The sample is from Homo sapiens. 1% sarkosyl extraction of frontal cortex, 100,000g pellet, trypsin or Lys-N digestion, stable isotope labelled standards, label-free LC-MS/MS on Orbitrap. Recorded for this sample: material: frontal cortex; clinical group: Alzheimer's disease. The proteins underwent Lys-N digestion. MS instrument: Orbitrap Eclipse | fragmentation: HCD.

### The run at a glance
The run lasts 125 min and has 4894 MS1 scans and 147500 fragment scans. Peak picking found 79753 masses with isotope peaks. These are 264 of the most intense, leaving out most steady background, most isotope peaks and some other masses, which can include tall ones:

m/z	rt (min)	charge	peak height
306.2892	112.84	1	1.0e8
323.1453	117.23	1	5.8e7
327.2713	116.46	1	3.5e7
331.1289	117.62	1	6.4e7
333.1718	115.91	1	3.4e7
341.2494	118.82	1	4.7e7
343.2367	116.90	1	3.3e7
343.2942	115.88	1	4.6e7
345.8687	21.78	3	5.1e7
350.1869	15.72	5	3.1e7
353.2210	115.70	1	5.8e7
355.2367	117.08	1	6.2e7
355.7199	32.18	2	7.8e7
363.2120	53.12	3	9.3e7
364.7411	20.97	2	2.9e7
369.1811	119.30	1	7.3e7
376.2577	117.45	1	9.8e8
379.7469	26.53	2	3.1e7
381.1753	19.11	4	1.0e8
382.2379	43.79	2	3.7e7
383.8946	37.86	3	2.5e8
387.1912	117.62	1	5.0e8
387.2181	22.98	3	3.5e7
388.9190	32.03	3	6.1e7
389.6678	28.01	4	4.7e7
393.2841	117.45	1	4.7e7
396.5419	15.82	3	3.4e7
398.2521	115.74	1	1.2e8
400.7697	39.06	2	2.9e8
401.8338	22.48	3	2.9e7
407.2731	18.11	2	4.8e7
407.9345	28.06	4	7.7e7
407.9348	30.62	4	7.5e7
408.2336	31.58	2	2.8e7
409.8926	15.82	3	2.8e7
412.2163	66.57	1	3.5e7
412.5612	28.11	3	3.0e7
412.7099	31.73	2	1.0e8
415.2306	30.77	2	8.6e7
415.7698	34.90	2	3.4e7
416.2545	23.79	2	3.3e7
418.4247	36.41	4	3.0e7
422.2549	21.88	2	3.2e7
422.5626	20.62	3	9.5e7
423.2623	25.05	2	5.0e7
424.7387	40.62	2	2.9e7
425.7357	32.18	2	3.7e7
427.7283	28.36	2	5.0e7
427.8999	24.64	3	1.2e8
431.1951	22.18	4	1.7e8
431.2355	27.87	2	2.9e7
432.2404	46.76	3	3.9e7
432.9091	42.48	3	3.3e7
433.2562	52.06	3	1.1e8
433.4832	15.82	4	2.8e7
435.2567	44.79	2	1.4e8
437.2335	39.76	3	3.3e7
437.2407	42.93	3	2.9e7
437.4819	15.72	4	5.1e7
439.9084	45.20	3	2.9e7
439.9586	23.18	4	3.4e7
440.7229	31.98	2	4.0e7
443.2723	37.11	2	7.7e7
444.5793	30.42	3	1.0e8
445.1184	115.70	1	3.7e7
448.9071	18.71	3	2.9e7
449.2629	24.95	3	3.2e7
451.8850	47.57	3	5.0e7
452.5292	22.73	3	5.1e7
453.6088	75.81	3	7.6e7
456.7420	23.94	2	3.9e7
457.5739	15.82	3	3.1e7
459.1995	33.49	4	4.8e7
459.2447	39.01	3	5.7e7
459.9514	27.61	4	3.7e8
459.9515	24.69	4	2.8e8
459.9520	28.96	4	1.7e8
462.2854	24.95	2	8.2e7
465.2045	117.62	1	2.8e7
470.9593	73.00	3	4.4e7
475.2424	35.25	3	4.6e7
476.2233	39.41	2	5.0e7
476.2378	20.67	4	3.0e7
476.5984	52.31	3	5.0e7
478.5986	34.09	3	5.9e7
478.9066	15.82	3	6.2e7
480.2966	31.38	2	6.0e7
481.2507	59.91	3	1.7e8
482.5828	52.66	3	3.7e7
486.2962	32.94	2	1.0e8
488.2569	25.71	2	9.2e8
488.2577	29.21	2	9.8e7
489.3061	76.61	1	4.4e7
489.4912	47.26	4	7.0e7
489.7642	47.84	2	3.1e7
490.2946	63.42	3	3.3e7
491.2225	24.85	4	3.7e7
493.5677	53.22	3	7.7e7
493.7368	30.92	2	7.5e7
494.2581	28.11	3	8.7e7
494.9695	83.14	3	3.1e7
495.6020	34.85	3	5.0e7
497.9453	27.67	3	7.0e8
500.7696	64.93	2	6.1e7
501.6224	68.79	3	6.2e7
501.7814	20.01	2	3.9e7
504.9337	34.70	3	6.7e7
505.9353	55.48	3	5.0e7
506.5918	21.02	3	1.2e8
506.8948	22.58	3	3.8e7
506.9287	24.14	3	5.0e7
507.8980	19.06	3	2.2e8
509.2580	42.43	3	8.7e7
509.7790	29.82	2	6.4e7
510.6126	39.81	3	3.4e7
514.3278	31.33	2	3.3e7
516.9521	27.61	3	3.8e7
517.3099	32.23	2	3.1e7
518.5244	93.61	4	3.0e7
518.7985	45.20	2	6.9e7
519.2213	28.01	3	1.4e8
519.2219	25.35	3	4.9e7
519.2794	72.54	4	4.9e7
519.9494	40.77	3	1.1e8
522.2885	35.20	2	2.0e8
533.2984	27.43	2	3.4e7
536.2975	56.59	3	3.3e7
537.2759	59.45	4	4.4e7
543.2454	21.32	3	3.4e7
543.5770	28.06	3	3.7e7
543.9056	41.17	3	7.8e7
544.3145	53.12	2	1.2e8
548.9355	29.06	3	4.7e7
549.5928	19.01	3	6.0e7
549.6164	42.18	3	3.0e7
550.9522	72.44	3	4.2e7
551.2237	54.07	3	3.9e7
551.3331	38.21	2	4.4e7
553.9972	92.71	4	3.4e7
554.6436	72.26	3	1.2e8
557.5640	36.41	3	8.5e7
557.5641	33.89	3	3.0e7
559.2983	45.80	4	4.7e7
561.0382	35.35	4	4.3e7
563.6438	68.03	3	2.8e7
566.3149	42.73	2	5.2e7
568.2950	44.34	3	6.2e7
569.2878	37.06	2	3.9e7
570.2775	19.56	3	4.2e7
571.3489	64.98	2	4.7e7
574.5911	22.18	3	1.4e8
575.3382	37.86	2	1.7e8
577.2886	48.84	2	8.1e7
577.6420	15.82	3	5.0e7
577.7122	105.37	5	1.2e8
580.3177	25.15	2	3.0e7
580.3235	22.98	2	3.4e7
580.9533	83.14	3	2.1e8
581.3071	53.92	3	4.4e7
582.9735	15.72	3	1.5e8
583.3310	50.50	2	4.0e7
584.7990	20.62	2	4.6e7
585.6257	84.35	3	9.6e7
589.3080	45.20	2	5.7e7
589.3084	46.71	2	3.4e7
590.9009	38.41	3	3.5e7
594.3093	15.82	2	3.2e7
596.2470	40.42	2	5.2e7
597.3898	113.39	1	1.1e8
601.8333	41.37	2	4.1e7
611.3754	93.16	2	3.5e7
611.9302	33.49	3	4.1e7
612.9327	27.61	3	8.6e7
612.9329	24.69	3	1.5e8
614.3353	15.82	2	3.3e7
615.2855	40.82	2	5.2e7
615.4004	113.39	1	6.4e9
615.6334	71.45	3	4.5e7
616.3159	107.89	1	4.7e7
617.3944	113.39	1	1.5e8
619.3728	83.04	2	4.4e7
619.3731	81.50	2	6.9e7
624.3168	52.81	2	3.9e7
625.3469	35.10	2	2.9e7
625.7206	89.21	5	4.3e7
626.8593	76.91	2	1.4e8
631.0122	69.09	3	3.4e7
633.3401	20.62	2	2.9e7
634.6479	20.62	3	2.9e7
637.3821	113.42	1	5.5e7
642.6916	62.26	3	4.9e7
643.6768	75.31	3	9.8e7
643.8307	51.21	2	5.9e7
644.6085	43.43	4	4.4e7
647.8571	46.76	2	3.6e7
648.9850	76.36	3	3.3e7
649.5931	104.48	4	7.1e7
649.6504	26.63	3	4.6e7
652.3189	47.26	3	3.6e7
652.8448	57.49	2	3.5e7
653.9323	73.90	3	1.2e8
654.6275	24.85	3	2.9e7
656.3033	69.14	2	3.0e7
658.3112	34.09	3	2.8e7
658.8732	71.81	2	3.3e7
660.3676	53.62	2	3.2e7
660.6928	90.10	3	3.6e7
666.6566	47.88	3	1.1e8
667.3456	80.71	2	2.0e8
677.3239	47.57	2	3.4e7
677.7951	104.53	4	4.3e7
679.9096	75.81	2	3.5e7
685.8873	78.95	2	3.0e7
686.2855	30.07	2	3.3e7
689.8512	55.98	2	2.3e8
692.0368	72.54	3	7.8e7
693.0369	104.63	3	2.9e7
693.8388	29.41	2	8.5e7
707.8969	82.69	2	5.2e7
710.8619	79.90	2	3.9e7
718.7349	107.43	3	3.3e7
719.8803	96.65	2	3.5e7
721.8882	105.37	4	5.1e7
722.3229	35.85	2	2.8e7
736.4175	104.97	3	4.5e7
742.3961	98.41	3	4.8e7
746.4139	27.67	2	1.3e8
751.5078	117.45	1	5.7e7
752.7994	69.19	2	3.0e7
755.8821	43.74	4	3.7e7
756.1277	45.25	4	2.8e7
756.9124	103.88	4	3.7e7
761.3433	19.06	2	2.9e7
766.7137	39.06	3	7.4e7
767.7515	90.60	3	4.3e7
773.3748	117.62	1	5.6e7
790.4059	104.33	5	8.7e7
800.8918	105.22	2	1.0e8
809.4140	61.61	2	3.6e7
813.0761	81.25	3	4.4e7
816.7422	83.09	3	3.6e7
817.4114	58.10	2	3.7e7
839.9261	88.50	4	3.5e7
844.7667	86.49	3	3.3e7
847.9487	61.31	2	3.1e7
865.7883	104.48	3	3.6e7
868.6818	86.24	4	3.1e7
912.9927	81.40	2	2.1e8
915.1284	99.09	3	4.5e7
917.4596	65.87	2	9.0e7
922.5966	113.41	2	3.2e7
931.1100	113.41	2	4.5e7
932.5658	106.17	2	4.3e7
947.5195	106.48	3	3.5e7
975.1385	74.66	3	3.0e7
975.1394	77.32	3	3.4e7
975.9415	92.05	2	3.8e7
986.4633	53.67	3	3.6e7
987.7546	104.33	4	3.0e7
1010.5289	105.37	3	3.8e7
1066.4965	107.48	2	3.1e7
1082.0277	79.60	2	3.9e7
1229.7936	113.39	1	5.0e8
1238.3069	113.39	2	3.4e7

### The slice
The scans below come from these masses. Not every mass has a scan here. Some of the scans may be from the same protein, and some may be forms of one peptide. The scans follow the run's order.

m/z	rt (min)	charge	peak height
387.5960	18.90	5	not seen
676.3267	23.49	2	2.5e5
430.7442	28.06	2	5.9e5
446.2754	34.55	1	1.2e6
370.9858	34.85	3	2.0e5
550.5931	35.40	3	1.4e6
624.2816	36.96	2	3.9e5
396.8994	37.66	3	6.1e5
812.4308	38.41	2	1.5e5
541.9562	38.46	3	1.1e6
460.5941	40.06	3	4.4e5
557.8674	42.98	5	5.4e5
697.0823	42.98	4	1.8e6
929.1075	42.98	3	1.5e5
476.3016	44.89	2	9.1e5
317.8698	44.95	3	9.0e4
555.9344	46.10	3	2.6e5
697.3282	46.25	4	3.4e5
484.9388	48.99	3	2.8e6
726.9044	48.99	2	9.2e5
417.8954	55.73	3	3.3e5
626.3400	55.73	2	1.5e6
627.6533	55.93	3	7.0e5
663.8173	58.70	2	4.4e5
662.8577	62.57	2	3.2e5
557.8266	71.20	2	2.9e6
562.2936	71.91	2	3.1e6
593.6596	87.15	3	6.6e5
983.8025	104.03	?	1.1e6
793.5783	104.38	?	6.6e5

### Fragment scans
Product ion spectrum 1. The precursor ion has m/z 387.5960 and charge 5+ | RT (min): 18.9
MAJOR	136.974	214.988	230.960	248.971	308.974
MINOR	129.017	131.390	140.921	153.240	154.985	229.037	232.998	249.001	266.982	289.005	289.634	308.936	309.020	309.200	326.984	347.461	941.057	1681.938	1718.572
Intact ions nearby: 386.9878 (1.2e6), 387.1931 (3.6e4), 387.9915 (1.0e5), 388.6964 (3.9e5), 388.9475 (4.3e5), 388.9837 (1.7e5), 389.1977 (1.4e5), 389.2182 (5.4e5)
Rank 1: no confident match

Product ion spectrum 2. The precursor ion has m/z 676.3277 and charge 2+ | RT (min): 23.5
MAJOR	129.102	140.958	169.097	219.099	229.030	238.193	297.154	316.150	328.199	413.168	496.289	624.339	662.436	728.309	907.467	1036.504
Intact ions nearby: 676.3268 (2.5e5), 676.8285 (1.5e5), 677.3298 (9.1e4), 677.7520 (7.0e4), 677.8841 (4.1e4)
Rank 1: KAQPAQPADEPAE, probability 99%
Fragment annotation: 316.150 y3, 1036.504 b10, 624.339 b6, 169.097 internal PA, 728.309 y7, 413.168 internal PADE, 907.467 b9, 496.289 b5, 219.099 y2, 328.199 b3, 297.154 internal AQP

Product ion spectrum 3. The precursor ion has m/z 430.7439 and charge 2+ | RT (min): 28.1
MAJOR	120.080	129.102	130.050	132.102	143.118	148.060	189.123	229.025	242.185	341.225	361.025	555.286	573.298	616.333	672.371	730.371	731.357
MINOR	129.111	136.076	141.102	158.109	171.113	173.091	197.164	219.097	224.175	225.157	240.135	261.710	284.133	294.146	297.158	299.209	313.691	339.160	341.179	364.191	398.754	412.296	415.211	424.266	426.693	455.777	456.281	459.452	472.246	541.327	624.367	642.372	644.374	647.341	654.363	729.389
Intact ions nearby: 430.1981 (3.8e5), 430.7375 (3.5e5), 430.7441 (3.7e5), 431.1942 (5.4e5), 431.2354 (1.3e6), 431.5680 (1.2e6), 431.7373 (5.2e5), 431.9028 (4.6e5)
Rank 1: KQGSATVGL, probability 90%
Fragment annotation: 132.102 y1, 189.123 y2, 573.298 b6, 555.286 b6-H2O, 672.371 b7, 729.389 b8, 171.113 y2-H2O, 472.246 b5, 654.363 b7-H2O, 240.135 b2-NH3, 297.158 b3-NH3, 644.374 a7

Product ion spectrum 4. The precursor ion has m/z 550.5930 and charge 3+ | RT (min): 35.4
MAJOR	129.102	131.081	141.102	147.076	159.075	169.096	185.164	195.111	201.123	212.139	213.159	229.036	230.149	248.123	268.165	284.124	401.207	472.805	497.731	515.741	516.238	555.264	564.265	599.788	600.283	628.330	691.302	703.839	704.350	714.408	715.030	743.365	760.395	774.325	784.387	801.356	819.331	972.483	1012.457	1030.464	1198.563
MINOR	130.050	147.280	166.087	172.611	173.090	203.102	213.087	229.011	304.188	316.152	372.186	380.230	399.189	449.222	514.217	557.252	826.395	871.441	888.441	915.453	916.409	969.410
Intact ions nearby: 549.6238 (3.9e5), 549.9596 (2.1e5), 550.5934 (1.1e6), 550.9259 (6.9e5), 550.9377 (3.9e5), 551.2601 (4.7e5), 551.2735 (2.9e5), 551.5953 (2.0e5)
Rank 1: KESM(+15.99)KQKMEEHTQ, probability 50% or KESMKQKM(+15.99)EEHTQ, probability 10%
Fragment annotation, assuming the first: 147.076 y1, 1030.464 y8, 248.123 y2, 230.149 a2, 1012.457 y8-H2O, 516.238 y8^2 M+1, 515.741 y8^2, 173.090 b3^2, 514.217 y4, 130.050 y1-NH3

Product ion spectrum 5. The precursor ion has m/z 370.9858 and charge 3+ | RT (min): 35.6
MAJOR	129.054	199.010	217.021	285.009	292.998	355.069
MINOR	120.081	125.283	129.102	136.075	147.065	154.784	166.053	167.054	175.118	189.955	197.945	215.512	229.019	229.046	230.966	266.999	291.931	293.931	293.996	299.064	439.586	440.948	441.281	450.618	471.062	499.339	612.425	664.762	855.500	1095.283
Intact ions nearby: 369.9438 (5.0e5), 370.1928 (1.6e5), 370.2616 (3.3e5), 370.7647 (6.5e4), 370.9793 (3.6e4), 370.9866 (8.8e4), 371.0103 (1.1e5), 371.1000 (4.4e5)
Rank 1: unknown

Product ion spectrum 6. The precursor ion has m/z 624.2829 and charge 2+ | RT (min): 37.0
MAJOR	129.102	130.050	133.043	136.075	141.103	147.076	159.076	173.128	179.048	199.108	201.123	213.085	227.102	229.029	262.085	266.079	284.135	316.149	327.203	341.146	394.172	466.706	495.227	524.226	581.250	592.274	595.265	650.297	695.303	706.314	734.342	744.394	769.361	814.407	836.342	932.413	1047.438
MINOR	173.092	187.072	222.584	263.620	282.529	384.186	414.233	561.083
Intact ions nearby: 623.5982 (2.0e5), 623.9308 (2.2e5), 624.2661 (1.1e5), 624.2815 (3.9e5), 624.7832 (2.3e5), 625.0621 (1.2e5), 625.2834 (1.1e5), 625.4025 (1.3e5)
Rank 1: SLDPENPTKSC(+57.02), probability 99%
Fragment annotation: 173.128 a2, 592.274 y5, 466.706 y8^2, 932.413 y8, 201.123 b2, 706.314 y6, 341.146 internal PEN, 316.149 b3, 227.102 internal PE, 1047.438 y9, 199.108 internal PT, 327.203 internal PTK, 133.043 Imm-C(cam), 266.079 y2, 213.085 internal DP, 394.172 y3, 495.227 y4, 179.048 y1, 524.226 y9^2, 414.233 internal PTKS

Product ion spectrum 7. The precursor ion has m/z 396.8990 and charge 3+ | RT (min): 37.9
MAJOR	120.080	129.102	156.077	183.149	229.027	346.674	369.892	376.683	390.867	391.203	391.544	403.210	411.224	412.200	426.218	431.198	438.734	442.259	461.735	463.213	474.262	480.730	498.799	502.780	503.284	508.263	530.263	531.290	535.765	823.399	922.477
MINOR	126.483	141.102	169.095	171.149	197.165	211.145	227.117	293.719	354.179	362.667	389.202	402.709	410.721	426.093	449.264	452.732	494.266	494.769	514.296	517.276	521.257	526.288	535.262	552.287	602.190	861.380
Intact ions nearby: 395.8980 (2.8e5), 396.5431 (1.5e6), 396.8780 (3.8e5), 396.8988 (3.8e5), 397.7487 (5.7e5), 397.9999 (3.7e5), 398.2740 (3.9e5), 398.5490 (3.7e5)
Rank 1: unassigned

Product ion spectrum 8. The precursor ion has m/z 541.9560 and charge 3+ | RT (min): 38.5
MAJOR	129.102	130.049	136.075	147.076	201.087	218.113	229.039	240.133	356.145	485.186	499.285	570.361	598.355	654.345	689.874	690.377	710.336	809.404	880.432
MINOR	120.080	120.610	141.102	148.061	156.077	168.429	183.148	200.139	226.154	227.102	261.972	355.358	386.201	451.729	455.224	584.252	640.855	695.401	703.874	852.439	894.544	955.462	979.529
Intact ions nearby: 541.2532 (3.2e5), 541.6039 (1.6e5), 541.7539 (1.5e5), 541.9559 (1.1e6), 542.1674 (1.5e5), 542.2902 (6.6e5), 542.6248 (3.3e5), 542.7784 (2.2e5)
Rank 1: KEQIVPKPEEEVAQ, probability 99%
Fragment annotation: 147.076 y1, 130.049 y1-NH3, 598.355 b5, 218.113 y2, 654.345 b11^2, 499.285 b4, 485.186 internal PEEE, 710.336 internal PKPEEE, 201.087 y2-NH3, 356.145 internal PEE, 570.361 a5, 240.133 b2-H2O, 695.401 b6, 584.252 internal PEEEV, 227.102 internal PE, 386.201 b3, 226.154 internal PK, 703.874 b12^2

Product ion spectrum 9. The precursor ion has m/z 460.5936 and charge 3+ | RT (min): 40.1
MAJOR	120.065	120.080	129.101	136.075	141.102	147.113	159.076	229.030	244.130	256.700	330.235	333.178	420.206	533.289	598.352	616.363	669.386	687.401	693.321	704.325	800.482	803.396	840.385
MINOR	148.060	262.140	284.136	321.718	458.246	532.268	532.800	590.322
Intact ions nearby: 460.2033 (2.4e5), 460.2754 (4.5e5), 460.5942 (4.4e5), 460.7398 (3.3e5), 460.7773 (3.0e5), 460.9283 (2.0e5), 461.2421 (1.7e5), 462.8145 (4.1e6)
Rank 1: KKAVIFC(+57.02)LSADK, probability 99%
Fragment annotation: 120.080 Imm-F, 129.101 b2^2, 420.206 y4, 693.321 y6, 533.289 y5, 244.130 y2-H2O, 840.385 y7, 147.113 y1, 333.178 y3, 262.140 y2

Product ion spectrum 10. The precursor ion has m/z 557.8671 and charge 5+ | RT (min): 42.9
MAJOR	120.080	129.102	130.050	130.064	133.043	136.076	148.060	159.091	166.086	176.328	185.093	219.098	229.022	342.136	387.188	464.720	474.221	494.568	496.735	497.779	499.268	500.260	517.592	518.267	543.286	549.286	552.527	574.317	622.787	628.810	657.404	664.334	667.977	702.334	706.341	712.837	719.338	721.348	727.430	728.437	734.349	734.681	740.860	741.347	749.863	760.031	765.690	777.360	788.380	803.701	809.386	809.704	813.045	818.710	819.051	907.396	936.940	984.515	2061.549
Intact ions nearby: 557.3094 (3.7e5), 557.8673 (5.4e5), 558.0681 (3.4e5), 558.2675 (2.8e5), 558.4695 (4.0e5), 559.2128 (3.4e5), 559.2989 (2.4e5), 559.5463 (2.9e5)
Rank 1: KFQGIKHEC(+57.02)QANGPEDLNRAC(+57.02)IAE, probability 90%
Fragment annotation: 148.060 y1, 120.080 Imm-F, 819.051 b21^3 M+1, 721.348 b12^2, 749.863 b13^2, 219.098 y2, 130.050 y1-H2O, 741.347 b13-NH3^2, 664.334 b11^2, 818.710 b21^3, 702.334 y6-NH3, 740.860 b13-H2O^2, 719.338 y6, 628.810 b10^2, 712.837 b12-NH3^2, 133.043 Imm-C(cam)

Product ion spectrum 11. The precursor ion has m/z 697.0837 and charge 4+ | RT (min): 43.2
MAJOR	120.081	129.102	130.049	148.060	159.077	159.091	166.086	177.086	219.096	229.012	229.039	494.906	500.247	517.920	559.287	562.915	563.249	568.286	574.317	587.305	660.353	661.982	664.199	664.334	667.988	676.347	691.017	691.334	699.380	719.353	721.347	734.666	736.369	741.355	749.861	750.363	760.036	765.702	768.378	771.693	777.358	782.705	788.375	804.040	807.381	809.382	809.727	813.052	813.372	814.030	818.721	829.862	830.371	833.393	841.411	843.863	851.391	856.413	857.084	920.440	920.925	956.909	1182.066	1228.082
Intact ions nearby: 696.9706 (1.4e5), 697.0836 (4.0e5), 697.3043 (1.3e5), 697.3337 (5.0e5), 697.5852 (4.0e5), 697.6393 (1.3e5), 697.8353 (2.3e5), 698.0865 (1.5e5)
The same neutral mass as scan 10, at another charge and at about the same time. Shared peaks include that scan's b11^2, b12^2, b13^2, b21^3, y1, y2 and y6.
Rank 1: KFQGIKHEC(+57.02)QANGPEDLNRAC(+57.02)IAE, probability 90%
Fragment annotation: 148.060 y1, 818.721 b21^3, 219.096 y2, 750.363 b13^2 M+1, 749.861 b13^2, 721.347 b12^2, 120.081 Imm-F, 664.334 b11^2, 741.355 b13-NH3^2, 833.393 y7, 856.413 b22^3, 130.049 y1-H2O, 920.440 b16^2, 563.249 y5, 719.353 y6, 500.247 b13^3

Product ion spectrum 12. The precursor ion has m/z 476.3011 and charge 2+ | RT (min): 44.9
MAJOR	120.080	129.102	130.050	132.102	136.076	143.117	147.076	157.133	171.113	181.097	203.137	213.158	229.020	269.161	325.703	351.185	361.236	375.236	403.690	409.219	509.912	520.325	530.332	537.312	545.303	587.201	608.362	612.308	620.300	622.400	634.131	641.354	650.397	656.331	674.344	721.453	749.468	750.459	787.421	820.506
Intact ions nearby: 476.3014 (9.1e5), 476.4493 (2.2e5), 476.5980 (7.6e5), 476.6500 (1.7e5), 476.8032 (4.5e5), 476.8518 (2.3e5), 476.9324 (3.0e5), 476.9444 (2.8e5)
Rank 1: KTHAVLVAL, probability 85%
Fragment annotation: 650.397 b6, 132.102 y1, 203.137 y2, 749.468 b7, 325.703 b6^2, 537.312 b5, 820.506 b8, 375.236 b7^2, 171.113 internal AV, 213.158 internal VL, 622.400 a6, 269.161 b5^2, 409.219 internal THAV, 143.117 internal AV-CO

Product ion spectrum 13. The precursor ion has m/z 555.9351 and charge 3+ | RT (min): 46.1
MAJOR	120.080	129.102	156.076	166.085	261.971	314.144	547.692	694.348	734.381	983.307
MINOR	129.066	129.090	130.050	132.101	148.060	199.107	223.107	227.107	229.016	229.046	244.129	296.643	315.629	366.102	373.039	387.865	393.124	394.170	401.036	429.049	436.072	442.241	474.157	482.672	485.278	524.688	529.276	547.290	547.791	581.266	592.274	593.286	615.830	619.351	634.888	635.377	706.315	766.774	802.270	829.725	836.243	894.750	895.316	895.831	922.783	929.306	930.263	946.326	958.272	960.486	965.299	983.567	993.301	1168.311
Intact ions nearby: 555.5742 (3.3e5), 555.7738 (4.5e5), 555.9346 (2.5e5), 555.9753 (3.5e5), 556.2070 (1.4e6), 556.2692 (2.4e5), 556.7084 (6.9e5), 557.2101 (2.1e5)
Against scan 6, this peptide measures about 418.23 Da heavier. Recurring here: that scan's y3, y5 and y6. Moved by the same mass: that scan's b2 to 619.351 (b5 here), b3 to 734.381 (b6 here).
Rank 1: VRYSLDPENPTKSC(+57.02), probability 90%
Fragment annotation: 734.381 b6, 120.080 b2-NH3^2, 592.274 y5, 960.486 b8, 706.315 y6, 296.643 y5^2, 394.170 y3, 619.351 b5

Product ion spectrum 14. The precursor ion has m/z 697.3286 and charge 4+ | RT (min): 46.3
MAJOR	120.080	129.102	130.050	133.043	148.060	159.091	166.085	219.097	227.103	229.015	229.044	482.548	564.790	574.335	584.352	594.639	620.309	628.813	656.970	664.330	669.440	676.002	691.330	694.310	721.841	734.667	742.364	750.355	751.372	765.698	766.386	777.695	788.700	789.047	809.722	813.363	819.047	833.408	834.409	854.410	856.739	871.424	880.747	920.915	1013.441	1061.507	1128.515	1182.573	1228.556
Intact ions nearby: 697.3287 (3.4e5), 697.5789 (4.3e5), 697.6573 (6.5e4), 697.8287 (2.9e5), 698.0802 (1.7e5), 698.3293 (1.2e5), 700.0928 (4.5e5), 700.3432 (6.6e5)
Relative to scan 11, this peptide measures about 0.98 Da heavier. The peaks in common include scan 11's b11^2, y1 and y2. Shifted by that mass, divided by the ion's charge: that scan's b12^2 to 721.841, b13^2 to 750.355, b16^2 to 920.915, b21^3 to 819.047, b22^3 to 856.739.
Rank 1: KFQGIKHEC(+57.02)QAN(+0.98)GPEDLNRAC(+57.02)IAE, probability 98%
Fragment annotation: 819.047 b21^3, 148.060 y1, 721.841 b12^2, 750.355 b13^2, 219.097 y2, 920.915 b16^2, 130.050 y1-H2O, 664.330 b11^2, 856.739 b22^3, 628.813 b10^2, 765.698 b20^3, 854.410 b15-H2O^2, 120.080 Imm-F, 227.103 internal PE, 1061.507 y9, 564.790 b9^2, 574.335 b5, 133.043 Imm-C(cam), 620.309 b10-NH3^2

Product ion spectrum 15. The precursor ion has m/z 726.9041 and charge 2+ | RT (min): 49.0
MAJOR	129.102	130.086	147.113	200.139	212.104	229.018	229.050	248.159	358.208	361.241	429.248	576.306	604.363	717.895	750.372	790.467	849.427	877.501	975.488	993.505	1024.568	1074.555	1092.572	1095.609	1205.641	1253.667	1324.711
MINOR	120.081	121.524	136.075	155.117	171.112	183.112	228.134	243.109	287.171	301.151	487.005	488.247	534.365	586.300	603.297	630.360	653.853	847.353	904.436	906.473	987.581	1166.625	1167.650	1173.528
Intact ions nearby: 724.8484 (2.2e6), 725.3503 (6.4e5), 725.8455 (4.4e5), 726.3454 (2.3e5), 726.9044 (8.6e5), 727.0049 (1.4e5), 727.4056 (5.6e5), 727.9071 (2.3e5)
Rank 1: KASAAFSSVGSVITK, probability 99%
Fragment annotation: 129.102 y1-H2O, 248.159 y2, 1024.568 y10, 1253.667 y13, 877.501 y9, 1092.572 b12, 1095.609 y11, 604.363 y6, 576.306 b6, 1324.711 y14, 790.467 y8, 993.505 b11, 361.241 y3, 1205.641 b13, 717.895 prec-H2O^2, 1074.555 b12-H2O, 147.113 y1, 975.488 b11-H2O, 130.086 y1-NH3, 200.139 b2, 750.372 b8, 429.248 b5, 358.208 b4, 183.112 b2-NH3, 488.247 b11-H2O^2, 906.473 b10, 287.171 b3, 120.081 Imm-F, 1166.625 y12, 653.853 b14^2, 301.151 internal ASAA

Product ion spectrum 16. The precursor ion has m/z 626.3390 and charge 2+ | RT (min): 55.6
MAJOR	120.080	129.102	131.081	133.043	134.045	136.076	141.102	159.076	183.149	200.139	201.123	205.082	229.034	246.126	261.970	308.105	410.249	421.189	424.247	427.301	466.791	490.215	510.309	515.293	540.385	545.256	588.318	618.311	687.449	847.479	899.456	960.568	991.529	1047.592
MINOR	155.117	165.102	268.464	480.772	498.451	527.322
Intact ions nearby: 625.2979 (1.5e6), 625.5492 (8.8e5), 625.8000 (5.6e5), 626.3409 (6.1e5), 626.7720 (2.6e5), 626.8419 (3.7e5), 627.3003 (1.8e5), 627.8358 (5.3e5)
Rank 1: KKAVIFC(+57.02)LSAD, probability 99%
Fragment annotation: 120.080 Imm-F, 540.385 b5, 847.479 b7, 205.082 y2, 960.568 b8, 133.043 Imm-C(cam), 687.449 b6, 421.189 internal IFC(+57.02), 1047.592 b9, 134.045 y1, 427.301 b4, 424.247 b7^2, 515.293 b9-H2O^2

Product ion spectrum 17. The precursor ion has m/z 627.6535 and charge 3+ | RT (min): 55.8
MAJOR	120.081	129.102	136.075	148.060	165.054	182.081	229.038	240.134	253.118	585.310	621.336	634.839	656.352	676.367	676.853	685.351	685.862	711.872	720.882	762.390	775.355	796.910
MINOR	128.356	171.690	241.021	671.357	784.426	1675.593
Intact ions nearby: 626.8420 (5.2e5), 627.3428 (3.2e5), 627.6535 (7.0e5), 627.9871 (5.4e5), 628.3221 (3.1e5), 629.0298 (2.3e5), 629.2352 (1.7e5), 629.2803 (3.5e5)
Rank 1: KQNIAKGWQDVTATSAY, probability 90%
Fragment annotation: 182.081 y1, 136.075 Imm-Y, 634.839 b11^2, 585.310 b10^2, 676.853 b12-NH3^2, 253.118 y2, 720.882 b13^2, 120.081 b2-H2O^2, 711.872 b13-H2O^2, 240.134 b2-NH3

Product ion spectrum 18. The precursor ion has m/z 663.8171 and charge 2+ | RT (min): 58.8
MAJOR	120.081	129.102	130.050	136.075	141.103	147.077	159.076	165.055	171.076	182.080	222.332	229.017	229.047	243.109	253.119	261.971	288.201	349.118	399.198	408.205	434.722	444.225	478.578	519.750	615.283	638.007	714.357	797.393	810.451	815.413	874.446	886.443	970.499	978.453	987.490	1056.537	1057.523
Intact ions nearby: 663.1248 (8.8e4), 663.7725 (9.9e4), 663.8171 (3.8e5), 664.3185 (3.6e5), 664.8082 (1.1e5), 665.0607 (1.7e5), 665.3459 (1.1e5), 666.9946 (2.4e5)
Rank 1: KGWQDVTATSAY, probability 99%
Fragment annotation: 182.080 y1, 136.075 Imm-Y, 797.393 b7-H2O, 886.443 b8, 253.119 y2, 714.357 b6, 815.413 b7, 399.198 b7-H2O^2, 408.205 b7^2, 987.490 b9, 615.283 b5, 434.722 b8-H2O^2

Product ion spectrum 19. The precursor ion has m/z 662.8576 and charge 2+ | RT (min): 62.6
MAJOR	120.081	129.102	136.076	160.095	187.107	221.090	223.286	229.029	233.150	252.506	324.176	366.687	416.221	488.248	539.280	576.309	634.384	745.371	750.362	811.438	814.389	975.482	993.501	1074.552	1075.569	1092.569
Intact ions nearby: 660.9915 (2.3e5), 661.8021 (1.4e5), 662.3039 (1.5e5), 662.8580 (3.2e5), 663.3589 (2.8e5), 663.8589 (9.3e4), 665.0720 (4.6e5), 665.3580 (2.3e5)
Compared with scan 15, the neutral mass is about 128.09 Da lighter. The peaks in common include scan 15's b6, b11 and b12. Moved by the same mass: scan 15's y3 to 233.150 (y2 here).
Rank 1: KASAAFSSVGSVIT, probability 60%
Fragment annotation: 975.482 b11-H2O, 1092.569 b12, 993.501 b11, 120.081 Imm-F, 1074.552 b12-H2O, 233.150 y2, 187.107 internal SV, 366.687 b8-H2O^2, 416.221 b9-H2O^2, 576.309 b6, 488.248 b11-H2O^2

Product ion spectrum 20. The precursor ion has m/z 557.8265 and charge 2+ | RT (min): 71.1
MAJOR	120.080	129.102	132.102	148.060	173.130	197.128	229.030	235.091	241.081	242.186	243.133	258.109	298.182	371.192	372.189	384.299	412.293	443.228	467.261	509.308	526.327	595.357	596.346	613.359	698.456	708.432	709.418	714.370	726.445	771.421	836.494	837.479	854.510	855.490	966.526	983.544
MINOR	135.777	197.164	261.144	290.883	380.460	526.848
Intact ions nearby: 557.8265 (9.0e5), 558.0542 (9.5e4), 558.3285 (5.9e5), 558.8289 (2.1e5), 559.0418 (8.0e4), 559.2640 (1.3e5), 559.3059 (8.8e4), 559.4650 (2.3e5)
Rank 1: KLGINSLQEL, probability 99%
Fragment annotation: 243.133 y2-H2O, 132.102 y1, 726.445 b7, 854.510 b8, 613.359 b6, 983.544 b9, 698.456 a7, 709.418 b7-NH3, 595.357 b6-H2O, 966.526 b9-NH3, 371.192 y3-H2O, 836.494 b8-H2O, 596.346 b6-NH3, 837.479 b8-NH3, 412.293 b4, 509.308 b5-NH3, 372.189 internal GINS, 526.327 b5, 242.186 b2, 708.432 b7-H2O, 258.109 internal QE, 298.182 b6-H2O^2, 384.299 a4, 261.144 y2

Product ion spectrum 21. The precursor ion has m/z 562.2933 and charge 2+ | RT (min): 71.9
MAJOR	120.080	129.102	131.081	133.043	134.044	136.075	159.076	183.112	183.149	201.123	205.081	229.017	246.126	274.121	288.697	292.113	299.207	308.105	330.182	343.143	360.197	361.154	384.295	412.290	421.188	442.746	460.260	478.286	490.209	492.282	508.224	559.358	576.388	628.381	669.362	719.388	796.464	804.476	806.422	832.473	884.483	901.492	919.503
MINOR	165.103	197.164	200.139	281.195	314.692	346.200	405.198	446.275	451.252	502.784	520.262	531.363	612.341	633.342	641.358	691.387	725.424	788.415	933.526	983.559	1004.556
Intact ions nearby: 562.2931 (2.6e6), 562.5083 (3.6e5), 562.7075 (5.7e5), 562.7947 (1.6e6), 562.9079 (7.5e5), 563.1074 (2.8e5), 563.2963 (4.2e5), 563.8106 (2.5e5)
Compared with scan 16, the neutral mass is about 128.09 Da lighter. The peaks in common include that scan's y1 and y2. Shifted by that mass, divided by the ion's charge: that scan's b4 to 299.207 (b3 here), b5 to 412.290 (b4 here), b6 to 559.358 (b5 here), b7 to 719.388 (b6 here), b7^2 to 360.197 (b6^2 here).
Rank 1: KAVIFC(+57.02)LSAD, probability 99%
Fragment annotation: 719.388 b6, 205.081 y2, 134.044 y1, 559.358 b5, 159.076 internal SA, 412.290 b4, 120.080 Imm-F, 901.492 b8-H2O, 832.473 b7, 133.043 Imm-C(cam), 919.503 b8, 131.081 internal SA-CO, 299.207 b3, 308.105 internal FC(+57.02), 421.188 internal IFC(+57.02), 343.143 internal C(+57.02)LS-H2O, 360.197 b6^2, 292.113 y3, 183.112 b2-NH3, 384.295 a4, 361.154 internal C(+57.02)LS, 274.121 internal C(+57.02)L, 246.126 internal C(+57.02)L-CO, 508.224 internal FC(+57.02)LS, 804.476 a7, 201.123 internal LS, 460.260 b8^2, 531.363 a5, 200.139 b2, 281.195 b3-H2O, 405.198 y4, 451.252 b8-H2O^2
Likely also present: KDGRISVAGVTSSNVGYLAHAIHQVTK (5+), giving 612.341 y5, 725.424 y6, 796.464 y7, 933.526 y8, 983.559 b10, 1004.556 y9

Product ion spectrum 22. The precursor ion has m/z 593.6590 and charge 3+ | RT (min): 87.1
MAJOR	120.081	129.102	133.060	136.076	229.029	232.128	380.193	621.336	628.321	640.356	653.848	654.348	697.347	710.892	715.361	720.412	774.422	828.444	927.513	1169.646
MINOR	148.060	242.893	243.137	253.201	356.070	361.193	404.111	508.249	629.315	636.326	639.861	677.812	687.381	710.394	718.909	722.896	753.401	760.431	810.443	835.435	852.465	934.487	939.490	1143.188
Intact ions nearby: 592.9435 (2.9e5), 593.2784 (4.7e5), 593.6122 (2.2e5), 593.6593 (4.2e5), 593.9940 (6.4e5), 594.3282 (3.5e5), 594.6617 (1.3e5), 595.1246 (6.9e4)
Rank 1: KGLDVDSLVIEHIQVN, probability 99%
Fragment annotation: 133.060 y1, 654.348 b12^2 M+1, 653.848 b12^2, 828.444 b8, 774.422 b14^2, 1169.646 b11, 715.361 b7, 927.513 b9, 232.128 y2, 380.193 internal IEH, 697.347 b7-H2O, 628.321 b6, 710.394 b13^2, 934.487 y8-NH3, 508.249 internal EHIQ, 835.435 y7-NH3

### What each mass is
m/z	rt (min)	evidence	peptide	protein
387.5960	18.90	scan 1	not assigned	-
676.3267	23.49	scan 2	KAQPAQPADEPAE	PSMA1
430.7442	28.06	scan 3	KQGSATVGL	PSMA1
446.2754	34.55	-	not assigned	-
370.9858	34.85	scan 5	not assigned	-
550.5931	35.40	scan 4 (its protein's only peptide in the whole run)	KESM(+15.99)KQKMEEHTQ (only a guess)	STK10, if the peptide is right (rests on one peptide)
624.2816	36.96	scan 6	SLDPENPTKSC(+57.02)	RPL17
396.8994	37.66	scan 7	not assigned	-
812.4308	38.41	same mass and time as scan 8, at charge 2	KEQIVPKPEEEVAQ	RPL17
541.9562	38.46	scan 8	KEQIVPKPEEEVAQ	RPL17
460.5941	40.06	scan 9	KKAVIFC(+57.02)LSADK	DSTN
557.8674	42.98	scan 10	KFQGIKHEC(+57.02)QANGPEDLNRAC(+57.02)IAE	DSTN
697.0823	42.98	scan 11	KFQGIKHEC(+57.02)QANGPEDLNRAC(+57.02)IAE	DSTN
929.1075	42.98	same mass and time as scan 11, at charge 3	KFQGIKHEC(+57.02)QANGPEDLNRAC(+57.02)IAE	DSTN
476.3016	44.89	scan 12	KTHAVLVAL	PSMA1
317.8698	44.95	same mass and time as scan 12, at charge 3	KTHAVLVAL	PSMA1
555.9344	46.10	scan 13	VRYSLDPENPTKSC(+57.02)	RPL17
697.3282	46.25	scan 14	KFQGIKHEC(+57.02)QAN(+0.98)GPEDLNRAC(+57.02)IAE	DSTN
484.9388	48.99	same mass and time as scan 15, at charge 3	KASAAFSSVGSVITK	TPD52
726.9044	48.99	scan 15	KASAAFSSVGSVITK	TPD52
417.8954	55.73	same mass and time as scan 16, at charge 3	KKAVIFC(+57.02)LSAD	DSTN
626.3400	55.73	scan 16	KKAVIFC(+57.02)LSAD	DSTN
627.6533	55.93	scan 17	KQNIAKGWQDVTATSAY	TPD52
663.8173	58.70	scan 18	KGWQDVTATSAY	TPD52
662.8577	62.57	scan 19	KASAAFSSVGSVIT (uncertain)	TPD52, if the peptide is right
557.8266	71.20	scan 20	KLGINSLQEL	TPD52
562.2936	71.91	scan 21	KAVIFC(+57.02)LSAD	DSTN
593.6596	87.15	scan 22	KGLDVDSLVIEHIQVN	RPL17
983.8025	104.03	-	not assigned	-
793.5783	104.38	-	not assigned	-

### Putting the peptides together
- Scans 2, 3 and 12: 3 peptides of Proteasome subunit alpha type-1 (PSMA1, P25786). These scans cover residues 30-38, 41-49 and 243-255 of its 263 residues.
- Scans 6, 8, 13 and 22: 4 peptides of Large ribosomal subunit protein uL22 (RPL17, P18621). These scans cover residues 2-15, 105-120 and 153-166 of its 184 residues.
- Scans 9, 10, 11, 14, 16 and 21: 4 peptides of Destrin (DSTN, P60981). These scans cover residues 33-44 and 127-150 of its 165 residues.
- Scans 15, 17, 18 and 20: 4 peptides of Tumor protein D52 (TPD52, P55327). These scans cover residues 110-136 and 149-163 of its 224 residues. Scan 19 may belong here too.